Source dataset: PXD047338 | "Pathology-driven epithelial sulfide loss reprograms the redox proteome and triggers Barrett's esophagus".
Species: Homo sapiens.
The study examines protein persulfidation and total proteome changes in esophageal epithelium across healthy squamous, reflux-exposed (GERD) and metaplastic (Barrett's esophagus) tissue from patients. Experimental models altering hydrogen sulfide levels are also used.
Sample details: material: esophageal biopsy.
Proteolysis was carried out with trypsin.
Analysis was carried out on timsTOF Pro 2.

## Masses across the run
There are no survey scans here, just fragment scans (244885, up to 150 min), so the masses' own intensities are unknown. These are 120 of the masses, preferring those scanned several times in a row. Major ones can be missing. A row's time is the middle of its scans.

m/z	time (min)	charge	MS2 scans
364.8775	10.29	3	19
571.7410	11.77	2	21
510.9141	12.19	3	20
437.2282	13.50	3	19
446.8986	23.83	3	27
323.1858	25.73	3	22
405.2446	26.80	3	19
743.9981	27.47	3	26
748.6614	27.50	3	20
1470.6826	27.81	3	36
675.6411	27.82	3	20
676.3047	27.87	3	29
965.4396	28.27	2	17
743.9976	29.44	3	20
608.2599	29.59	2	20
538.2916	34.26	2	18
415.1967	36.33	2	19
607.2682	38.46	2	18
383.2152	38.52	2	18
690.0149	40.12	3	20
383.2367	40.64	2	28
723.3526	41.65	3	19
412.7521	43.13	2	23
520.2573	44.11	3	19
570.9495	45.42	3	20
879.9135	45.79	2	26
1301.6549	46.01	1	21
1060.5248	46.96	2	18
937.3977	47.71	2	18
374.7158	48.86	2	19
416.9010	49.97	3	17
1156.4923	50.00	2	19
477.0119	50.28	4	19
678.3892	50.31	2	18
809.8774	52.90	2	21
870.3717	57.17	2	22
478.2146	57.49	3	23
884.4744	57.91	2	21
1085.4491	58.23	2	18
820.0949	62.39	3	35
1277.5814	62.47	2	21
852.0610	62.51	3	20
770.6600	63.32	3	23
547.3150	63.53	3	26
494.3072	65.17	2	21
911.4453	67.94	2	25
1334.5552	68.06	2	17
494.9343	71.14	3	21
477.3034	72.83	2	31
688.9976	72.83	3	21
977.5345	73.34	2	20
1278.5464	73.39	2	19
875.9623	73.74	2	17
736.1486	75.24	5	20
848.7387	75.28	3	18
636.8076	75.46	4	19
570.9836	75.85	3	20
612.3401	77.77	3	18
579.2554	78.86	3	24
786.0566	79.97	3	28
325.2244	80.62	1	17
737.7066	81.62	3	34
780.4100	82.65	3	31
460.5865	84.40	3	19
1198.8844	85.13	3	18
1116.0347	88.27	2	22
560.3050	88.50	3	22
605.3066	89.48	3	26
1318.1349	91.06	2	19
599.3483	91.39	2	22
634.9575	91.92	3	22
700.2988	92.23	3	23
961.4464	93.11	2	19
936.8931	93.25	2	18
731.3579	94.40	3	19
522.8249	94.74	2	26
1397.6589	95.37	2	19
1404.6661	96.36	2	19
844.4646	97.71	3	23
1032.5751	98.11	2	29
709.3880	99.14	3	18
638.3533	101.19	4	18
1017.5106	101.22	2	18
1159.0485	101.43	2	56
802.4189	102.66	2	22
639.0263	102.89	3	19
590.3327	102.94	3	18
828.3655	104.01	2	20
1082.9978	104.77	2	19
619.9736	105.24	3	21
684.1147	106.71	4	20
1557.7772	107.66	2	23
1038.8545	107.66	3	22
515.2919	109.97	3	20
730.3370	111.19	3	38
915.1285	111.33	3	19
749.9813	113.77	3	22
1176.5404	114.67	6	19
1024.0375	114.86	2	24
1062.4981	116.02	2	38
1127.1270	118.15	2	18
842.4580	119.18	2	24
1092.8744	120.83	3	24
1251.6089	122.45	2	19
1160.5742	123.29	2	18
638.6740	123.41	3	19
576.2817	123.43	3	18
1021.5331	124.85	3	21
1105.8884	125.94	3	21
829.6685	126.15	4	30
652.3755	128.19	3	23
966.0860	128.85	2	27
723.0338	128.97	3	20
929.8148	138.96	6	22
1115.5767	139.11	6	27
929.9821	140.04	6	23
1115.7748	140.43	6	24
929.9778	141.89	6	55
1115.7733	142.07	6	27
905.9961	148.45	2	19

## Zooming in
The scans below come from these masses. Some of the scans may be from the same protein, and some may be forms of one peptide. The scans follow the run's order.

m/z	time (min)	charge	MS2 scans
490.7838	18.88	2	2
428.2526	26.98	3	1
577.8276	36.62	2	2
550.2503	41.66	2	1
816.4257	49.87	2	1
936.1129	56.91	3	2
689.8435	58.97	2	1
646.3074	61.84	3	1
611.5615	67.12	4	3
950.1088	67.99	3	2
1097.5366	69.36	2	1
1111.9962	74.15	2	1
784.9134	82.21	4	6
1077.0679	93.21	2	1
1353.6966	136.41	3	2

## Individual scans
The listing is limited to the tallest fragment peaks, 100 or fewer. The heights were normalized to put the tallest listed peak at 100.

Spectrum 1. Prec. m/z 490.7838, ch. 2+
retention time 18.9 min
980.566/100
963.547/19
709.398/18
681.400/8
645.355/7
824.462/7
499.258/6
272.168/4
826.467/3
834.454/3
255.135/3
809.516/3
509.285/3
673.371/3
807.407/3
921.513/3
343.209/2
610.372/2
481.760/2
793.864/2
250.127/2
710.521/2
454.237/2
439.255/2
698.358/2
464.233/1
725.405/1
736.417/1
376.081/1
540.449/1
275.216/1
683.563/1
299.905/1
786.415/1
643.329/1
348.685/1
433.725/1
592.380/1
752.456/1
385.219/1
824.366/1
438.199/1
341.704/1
Proposed sequence: RDVQPLPR 0.90
From: Ankyrin repeat domain-containing protein SOWAHC (SOWAHC, Q53LP3)
Labelled peaks: 272.168 y(2), 343.209 a(3), 499.258 b(4), 610.372 y(5), 681.400 a(6), 709.398 b(6), 824.462 y(7), 980.566 p

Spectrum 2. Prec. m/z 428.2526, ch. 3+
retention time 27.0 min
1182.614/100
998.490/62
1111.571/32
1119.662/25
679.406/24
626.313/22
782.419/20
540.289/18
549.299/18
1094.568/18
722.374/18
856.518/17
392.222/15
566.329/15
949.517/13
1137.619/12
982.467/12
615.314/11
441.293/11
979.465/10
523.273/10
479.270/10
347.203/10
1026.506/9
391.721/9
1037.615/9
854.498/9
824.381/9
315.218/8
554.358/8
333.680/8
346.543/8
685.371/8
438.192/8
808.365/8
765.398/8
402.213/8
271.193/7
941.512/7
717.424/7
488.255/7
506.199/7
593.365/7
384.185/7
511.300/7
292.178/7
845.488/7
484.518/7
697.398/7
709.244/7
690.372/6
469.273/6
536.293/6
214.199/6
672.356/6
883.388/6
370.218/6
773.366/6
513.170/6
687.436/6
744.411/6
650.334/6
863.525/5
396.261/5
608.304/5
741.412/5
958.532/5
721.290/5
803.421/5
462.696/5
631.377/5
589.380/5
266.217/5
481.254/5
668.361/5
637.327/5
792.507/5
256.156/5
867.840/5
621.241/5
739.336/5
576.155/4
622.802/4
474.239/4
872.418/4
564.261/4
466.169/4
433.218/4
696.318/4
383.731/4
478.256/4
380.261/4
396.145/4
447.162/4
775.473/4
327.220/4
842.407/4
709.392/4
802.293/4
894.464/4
Proposed sequence: YKQALLQYKK 0.90
From: Peptidyl-prolyl cis-trans isomerase FKBP4 (FKBP4, Q02790)
Labelled peaks: 392.222 a(3), 402.213 b(3)-H2O, 474.239 b(4)-NH3, 549.299 y(4)-NH3, 566.329 y(4), 679.406 y(5), 717.424 b(6), 775.473 y(6)-NH3, 792.507 y(6), 845.488 b(7), 863.525 y(7)

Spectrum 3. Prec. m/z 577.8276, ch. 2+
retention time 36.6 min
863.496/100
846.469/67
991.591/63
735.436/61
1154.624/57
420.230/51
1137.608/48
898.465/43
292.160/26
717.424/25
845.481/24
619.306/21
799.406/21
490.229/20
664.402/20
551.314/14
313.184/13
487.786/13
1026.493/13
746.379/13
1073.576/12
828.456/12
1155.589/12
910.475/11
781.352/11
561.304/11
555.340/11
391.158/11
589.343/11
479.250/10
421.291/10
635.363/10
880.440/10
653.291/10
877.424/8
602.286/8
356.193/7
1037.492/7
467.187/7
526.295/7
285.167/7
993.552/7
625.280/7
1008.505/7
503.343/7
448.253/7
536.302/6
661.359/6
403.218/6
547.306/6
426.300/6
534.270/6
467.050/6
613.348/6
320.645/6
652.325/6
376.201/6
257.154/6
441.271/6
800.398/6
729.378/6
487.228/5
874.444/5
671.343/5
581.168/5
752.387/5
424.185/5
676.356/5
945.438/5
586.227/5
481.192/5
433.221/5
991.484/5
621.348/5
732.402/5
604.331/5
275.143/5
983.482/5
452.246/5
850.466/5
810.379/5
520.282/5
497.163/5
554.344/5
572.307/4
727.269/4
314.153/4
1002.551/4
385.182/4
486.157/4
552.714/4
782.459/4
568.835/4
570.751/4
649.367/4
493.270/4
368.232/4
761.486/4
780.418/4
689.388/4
Against scan 2, the neutral mass is about 128.10 Da lighter. Recurring here: that scan's b(6) and b(7). Shifted by that mass: scan 2's y(5) to 551.314 (y(4) here), y(6) to 664.402 (y(5) here), y(7) to 735.436 (y(6) here).
Proposed sequence: YKQALLQYK 0.99
From: Peptidyl-prolyl cis-trans isomerase FKBP4 (FKBP4, Q02790)
Labelled peaks: 275.143 b(2)-NH3, 292.160 b(2), 313.184 internal-QAL, 420.230 b(3), 487.786 y(8)-NH3^2+, 551.314 y(4), 568.835 p-H2O^2+, 604.331 b(5), 664.402 y(5), 717.424 b(6), 735.436 y(6), 828.456 b(7)-NH3, 845.481 b(7), 846.469 y(7)-NH3, 863.496 y(7), 991.591 y(8)

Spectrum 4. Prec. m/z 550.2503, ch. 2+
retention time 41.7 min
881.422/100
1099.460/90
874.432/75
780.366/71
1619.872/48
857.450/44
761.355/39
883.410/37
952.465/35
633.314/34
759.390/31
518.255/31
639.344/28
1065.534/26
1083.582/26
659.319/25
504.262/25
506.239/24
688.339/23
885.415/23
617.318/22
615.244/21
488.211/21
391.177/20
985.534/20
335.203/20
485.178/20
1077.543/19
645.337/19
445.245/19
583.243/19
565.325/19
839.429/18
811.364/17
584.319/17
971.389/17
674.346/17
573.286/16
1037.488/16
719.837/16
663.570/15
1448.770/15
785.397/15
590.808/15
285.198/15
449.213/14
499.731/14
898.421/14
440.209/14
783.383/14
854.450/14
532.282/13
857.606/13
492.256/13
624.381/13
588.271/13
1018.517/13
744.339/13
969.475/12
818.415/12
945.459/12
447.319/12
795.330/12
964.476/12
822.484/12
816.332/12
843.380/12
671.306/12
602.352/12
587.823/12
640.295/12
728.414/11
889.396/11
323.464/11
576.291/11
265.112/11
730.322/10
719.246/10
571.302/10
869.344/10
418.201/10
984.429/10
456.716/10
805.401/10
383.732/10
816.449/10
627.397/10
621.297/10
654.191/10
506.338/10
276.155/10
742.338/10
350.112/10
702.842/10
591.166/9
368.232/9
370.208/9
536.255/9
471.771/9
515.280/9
Proposed sequence: M[+15.9949]ATFEIDEK 0.99
From: Insulin-degrading enzyme (IDE, P14735)
Labelled peaks: 276.155 y(2), 391.177 y(3), 504.262 y(4), 518.255 p-CH4SO^2+, 633.314 y(5), 780.366 y(6), 881.422 y(7), 889.396 b(8)-CH4SO, 952.465 y(8)

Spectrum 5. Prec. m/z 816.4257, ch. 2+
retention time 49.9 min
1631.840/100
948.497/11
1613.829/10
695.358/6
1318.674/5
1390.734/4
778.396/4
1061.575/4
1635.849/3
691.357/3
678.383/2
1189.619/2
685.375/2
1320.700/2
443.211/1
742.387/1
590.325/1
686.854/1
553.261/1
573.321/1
Proposed sequence: ELAEQLGLSTGEKEK 0.99
From: Eukaryotic translation initiation factor 3 subunit G (EIF3G, O75821)
Labelled peaks: 443.211 b(4), 553.261 b(5)-H2O, 686.854 y(13)-NH3^2+, 691.357 y(6), 695.358 y(13)^2+, 778.396 y(7), 948.497 y(9), 1061.575 y(10), 1189.619 y(11), 1318.674 y(12), 1631.840 p

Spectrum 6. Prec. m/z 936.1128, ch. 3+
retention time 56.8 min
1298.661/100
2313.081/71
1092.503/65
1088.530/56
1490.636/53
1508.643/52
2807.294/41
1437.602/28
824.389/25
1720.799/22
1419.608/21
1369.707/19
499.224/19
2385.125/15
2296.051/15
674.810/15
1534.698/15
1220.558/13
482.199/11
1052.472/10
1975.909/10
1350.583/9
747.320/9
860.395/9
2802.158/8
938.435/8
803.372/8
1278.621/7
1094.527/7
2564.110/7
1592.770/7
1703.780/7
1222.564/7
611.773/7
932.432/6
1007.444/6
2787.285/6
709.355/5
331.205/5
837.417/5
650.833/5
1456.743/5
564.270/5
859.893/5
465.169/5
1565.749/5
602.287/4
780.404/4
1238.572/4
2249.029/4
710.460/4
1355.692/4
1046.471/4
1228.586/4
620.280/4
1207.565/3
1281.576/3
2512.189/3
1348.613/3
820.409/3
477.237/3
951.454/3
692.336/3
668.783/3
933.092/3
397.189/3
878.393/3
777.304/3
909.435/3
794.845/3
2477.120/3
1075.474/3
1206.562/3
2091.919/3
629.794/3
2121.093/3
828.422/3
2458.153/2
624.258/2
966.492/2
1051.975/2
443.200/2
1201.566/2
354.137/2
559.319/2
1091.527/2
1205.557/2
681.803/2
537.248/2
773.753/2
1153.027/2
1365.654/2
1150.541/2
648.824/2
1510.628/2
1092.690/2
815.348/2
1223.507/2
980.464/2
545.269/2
Proposed sequence: TAEEM[+15.9949]KATESGAQSAPLPM[+15.9949]EGVDISPK 0.90
From: Peptidyl-prolyl cis-trans isomerase FKBP4 (FKBP4, Q02790)
Labelled peaks: 559.319 y(5), 611.773 b(12)^2+, 794.845 b(16)-NH3^2+, 803.372 b(16)^2+, 828.422 y(16)^2+, 859.893 b(17)^2+, 860.395 b(8)-H2O, 878.393 b(8), 1007.444 b(9), 1046.471 b(20)^2+, 1088.530 y(10), 1238.572 b(24)^2+, 1298.661 y(12), 1350.583 b(13), 1369.707 y(13), 1419.608 b(14)-H2O, 1437.602 b(14), 1456.743 y(14), 1490.636 b(15)-H2O, 1508.643 b(15), 2091.919 b(20), 2458.153 b(24)-H2O

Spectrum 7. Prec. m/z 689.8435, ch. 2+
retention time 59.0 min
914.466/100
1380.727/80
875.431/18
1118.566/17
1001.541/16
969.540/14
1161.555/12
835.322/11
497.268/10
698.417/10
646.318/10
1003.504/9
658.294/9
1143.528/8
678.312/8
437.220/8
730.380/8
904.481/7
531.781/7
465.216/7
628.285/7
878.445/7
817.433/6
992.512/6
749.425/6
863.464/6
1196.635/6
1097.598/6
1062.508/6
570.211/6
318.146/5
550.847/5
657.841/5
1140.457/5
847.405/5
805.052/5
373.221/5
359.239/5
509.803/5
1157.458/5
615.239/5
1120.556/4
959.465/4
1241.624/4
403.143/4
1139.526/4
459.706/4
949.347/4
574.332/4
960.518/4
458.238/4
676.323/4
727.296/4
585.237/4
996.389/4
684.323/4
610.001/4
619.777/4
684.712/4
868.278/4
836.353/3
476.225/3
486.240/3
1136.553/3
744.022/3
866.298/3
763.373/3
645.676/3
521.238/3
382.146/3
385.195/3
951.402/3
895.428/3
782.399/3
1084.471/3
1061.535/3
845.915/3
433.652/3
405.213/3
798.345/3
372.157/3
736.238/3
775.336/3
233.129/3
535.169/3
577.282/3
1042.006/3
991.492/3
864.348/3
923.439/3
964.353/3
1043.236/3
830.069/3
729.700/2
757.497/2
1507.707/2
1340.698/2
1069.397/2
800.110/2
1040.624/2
Proposed sequence: no reliable match

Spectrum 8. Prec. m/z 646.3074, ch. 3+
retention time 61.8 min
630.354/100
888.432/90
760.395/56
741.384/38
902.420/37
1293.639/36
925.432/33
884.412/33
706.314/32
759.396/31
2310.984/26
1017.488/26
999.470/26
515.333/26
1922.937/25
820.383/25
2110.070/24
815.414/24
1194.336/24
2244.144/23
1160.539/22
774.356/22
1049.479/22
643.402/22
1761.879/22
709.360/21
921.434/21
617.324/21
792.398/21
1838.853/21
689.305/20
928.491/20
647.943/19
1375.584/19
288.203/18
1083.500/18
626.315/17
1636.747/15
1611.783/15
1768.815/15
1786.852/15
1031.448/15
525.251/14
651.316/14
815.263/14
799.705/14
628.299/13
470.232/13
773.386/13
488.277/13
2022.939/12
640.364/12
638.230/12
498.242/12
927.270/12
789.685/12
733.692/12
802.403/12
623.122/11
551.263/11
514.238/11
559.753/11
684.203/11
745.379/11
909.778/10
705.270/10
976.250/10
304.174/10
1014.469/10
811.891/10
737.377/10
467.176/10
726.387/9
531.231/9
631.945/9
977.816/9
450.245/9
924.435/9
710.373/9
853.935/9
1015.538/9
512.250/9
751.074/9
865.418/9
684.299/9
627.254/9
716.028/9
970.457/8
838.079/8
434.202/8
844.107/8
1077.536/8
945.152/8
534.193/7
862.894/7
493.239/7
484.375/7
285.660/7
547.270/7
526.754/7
Proposed sequence: EFKGEDLTEEEDGGIIR 0.90
From: Peptidyl-prolyl cis-trans isomerase FKBP4 (FKBP4, Q02790)
Labelled peaks: 288.203 y(2), 515.333 y(5), 525.251 b(9)^2+, 551.263 y(10)-NH3^2+, 630.354 y(6), 706.314 b(6), 741.384 y(7)-H2O, 759.396 y(7), 888.432 y(8), 902.420 b(8)-H2O, 999.470 y(9)-H2O, 1017.488 y(9), 1031.448 b(9)-H2O, 1049.479 b(9)

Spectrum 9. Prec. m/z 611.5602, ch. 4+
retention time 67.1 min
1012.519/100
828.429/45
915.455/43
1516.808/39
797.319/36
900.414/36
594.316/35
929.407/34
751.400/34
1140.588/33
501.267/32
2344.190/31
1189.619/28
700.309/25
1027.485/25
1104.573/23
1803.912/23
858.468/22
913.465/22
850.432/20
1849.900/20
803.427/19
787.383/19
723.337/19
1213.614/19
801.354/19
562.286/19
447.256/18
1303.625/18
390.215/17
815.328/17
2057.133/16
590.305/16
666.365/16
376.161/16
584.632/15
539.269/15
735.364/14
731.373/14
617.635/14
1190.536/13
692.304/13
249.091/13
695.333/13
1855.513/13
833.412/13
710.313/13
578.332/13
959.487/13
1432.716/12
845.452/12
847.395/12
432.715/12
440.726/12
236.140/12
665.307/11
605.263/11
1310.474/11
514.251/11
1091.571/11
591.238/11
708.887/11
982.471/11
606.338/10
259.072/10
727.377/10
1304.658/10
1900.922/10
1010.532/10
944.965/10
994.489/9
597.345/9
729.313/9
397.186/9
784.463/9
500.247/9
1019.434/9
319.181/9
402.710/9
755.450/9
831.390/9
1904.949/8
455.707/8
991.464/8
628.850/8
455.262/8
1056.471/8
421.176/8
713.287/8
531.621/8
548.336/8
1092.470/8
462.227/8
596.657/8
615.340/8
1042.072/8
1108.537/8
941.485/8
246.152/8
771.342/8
Proposed sequence: M[+15.9949]EKGEHSIVYLKPSYAFGSVGK 0.99
From: Peptidyl-prolyl cis-trans isomerase FKBP4 (FKBP4, Q02790)
Labelled peaks: 249.091 a(2), 259.072 b(2)-H2O, 447.256 y(5), 455.707 b(8)-H2O^2+, 514.251 b(9)^2+, 539.269 b(14)^3+, 562.286 y(11)-NH3^2+, 591.238 b(5), 594.316 y(6), 708.887 y(13)^2+, 797.319 b(7)-H2O, 815.328 b(7), 828.429 y(8), 858.468 y(16)^2+, 915.455 y(9), 994.489 y(10)-H2O, 1012.519 y(10), 1027.485 b(9), 1140.588 y(11), 1190.536 b(10), 1303.625 b(11), 1849.900 b(16)

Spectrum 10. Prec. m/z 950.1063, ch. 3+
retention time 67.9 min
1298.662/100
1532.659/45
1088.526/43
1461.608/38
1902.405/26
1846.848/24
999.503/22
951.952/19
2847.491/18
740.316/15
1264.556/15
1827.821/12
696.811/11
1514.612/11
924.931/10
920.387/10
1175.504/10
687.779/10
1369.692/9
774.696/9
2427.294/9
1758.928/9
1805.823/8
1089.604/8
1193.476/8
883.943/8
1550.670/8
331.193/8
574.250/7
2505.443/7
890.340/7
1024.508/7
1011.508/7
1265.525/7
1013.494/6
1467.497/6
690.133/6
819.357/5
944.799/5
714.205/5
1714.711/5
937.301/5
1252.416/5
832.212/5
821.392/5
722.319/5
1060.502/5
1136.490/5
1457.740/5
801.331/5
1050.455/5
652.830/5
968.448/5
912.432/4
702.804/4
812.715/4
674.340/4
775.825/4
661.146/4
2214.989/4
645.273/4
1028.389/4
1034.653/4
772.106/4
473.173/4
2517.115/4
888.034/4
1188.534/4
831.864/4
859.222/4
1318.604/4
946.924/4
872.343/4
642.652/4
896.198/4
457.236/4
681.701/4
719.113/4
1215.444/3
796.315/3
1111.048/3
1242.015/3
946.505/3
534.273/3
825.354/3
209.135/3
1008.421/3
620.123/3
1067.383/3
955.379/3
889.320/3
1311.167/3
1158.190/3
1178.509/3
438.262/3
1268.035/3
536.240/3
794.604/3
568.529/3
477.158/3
Relative to scan 6, this peptide measures about 41.98 Da heavier. The peaks in common include scan 6's y(10), y(12) and y(13). Shifted by that mass: scan 6's b(8) to 920.387.
Proposed sequence: [+42.0106]-TAEEM[+15.9949]KATESGAQSAPLPM[+15.9949]EGVDISPK 0.90
From: Peptidyl-prolyl cis-trans isomerase FKBP4 (FKBP4, Q02790)
Labelled peaks: 331.193 y(3), 696.811 b(13)^2+, 740.316 b(14)^2+, 775.825 b(15)^2+, 801.331 b(7)-H2O, 819.357 b(7), 920.387 b(8), 1088.526 y(10), 1136.490 b(10), 1175.504 b(11)-H2O, 1193.476 b(11), 1264.556 b(12), 1298.662 y(12), 1369.692 y(13), 1461.608 b(14)-H2O, 1532.659 b(15)-H2O, 1550.670 b(15)

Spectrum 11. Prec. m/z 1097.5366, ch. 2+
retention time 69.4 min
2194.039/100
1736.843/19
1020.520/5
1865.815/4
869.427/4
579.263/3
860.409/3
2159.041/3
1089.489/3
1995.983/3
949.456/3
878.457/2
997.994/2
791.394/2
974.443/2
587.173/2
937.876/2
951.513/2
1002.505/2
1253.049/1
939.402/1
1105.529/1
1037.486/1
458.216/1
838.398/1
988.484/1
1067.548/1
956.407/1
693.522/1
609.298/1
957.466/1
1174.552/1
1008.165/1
Proposed sequence: TVQEPQGSM[+15.9949]SIAASLVSEDTK 0.90
From: RAB11-binding protein RELCH (RELCH, Q9P260)
Labelled peaks: 458.216 b(4), 579.263 y(5), 860.409 y(17)-NH3^2+, 878.457 y(8), 956.407 b(9)-H2O, 974.443 b(9), 988.484 y(19)-H2O^2+, 1002.505 y(10)-H2O, 1020.520 y(10), 1174.552 b(11), 1736.843 y(17)

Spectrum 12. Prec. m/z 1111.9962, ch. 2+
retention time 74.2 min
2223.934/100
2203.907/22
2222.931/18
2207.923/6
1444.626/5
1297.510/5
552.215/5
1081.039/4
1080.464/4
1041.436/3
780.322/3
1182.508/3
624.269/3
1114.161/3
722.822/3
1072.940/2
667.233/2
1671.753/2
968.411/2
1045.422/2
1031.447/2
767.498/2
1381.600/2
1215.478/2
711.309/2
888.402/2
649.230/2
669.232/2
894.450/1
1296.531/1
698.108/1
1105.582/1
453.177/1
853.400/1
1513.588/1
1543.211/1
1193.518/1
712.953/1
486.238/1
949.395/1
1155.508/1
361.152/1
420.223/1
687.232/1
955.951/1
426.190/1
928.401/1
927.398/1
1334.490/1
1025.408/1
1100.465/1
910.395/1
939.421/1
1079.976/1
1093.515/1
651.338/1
Proposed sequence: unknown

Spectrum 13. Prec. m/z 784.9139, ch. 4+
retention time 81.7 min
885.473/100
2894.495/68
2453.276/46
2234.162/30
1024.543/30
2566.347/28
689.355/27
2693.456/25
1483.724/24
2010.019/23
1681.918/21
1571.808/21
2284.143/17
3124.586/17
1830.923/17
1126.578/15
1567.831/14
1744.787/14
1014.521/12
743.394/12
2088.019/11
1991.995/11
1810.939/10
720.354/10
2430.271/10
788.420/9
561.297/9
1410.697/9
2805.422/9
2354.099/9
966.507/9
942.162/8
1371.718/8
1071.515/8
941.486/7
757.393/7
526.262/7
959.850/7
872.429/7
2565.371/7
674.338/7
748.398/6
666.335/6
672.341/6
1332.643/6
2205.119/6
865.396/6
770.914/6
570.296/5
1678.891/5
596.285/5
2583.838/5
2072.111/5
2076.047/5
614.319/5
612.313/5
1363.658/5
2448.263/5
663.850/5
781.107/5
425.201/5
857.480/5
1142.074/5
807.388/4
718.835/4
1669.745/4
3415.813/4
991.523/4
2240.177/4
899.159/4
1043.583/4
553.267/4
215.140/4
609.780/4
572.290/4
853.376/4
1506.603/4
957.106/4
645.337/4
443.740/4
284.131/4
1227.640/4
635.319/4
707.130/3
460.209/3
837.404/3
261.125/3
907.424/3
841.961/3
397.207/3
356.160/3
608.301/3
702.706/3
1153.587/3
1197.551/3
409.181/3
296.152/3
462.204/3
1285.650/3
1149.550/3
Proposed sequence: ELAEQLGLSTGEKEKLPGELEPVQATQNK 0.90
From: Eukaryotic translation initiation factor 3 subunit G (EIF3G, O75821)
Labelled peaks: 215.140 a(2), 397.207 internal-LPGE, 425.201 b(4)-H2O, 561.297 y(5), 666.335 b(6)-H2O, 689.355 y(6), 788.420 y(7), 885.473 y(8), 941.486 b(9), 1014.521 y(9), 1126.578 b(21)^2+, 1142.074 y(21)^2+, 1410.697 y(13), 1991.995 b(19)-H2O, 2010.019 b(19), 2234.162 b(21)-H2O, 2430.271 b(23)-H2O, 2448.263 b(23), 2453.276 y(23), 2566.347 y(24), 2805.422 y(26)-H2O, 2894.495 y(27)

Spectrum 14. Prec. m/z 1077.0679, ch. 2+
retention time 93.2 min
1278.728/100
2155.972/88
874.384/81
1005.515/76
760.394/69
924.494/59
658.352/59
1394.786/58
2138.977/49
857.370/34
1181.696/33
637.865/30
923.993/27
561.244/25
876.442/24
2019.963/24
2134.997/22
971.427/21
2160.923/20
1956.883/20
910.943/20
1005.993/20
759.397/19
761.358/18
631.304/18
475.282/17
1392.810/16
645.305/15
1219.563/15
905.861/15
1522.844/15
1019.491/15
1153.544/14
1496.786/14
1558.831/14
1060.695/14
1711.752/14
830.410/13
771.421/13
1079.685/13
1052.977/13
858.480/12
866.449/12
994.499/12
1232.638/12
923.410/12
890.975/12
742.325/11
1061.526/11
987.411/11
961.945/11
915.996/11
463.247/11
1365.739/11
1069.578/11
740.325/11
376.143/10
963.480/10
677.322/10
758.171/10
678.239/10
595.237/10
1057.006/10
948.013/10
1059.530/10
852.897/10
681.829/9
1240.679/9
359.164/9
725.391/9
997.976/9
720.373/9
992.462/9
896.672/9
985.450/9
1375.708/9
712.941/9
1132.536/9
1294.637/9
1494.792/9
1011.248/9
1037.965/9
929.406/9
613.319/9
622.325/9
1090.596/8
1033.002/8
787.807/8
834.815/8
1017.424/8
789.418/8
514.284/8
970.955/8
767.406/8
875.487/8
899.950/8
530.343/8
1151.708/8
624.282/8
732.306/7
Proposed sequence: unassigned
Several fragments fit a peptide of similar m/z: AAYPDLENPPLLVTPSQQAK, charge 2, m/z 1076.56; its peaks: 631.304 b(6), 658.352 y(6), 759.397 y(7), 1181.696 y(11), 1494.792 b(14)

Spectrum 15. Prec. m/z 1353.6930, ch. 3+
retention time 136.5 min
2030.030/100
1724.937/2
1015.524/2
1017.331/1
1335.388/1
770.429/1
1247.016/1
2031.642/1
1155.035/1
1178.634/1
Proposed sequence: GNDTFVTLDEILRLAQENEVDFILLGGDLFHENKPS 0.55; else WLM[+15.9949]GSQAFTATPSARPPPPIKHNMDIGTWDNKGPVPK 0.10
The fragments do not clearly separate these candidates.
From: Double-strand break repair protein MRE11 (MRE11, P49959), if the peptide is right
Labelled peaks, assuming the first: 1015.524 b(18)^2+, 2030.030 b(18)

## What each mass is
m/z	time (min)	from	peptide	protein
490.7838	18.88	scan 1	RDVQPLPR	SOWAHC
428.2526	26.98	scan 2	YKQALLQYKK	FKBP4
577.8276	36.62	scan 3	YKQALLQYK	FKBP4
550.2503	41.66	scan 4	M[+15.9949]ATFEIDEK	IDE
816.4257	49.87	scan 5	ELAEQLGLSTGEKEK	EIF3G
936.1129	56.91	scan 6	TAEEM[+15.9949]KATESGAQSAPLPM[+15.9949]EGVDISPK	FKBP4
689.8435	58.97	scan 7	unknown	-
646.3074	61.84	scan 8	EFKGEDLTEEEDGGIIR	FKBP4
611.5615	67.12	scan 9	M[+15.9949]EKGEHSIVYLKPSYAFGSVGK	FKBP4
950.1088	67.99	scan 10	[+42.0106]-TAEEM[+15.9949]KATESGAQSAPLPM[+15.9949]EGVDISPK	FKBP4
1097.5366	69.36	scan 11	TVQEPQGSM[+15.9949]SIAASLVSEDTK	RELCH
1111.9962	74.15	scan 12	unknown	-
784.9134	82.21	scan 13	ELAEQLGLSTGEKEKLPGELEPVQATQNK	EIF3G
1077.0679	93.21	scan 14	unknown	-
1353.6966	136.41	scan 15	GNDTFVTLDEILRLAQENEVDFILLGGDLFHENKPS (uncertain)	MRE11, if the peptide is right

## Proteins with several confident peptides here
- Scans 2, 3, 6, 8, 9 and 10: 5 peptides of Peptidyl-prolyl cis-trans isomerase FKBP4 (FKBP4, Q02790). These scans cover residues 2-28, 136-152, 211-232 and 286-295 of its 459 residues.
- Scans 5 and 13: 2 peptides of Eukaryotic translation initiation factor 3 subunit G (EIF3G, O75821). These scans cover residues 181-209 of its 320 residues.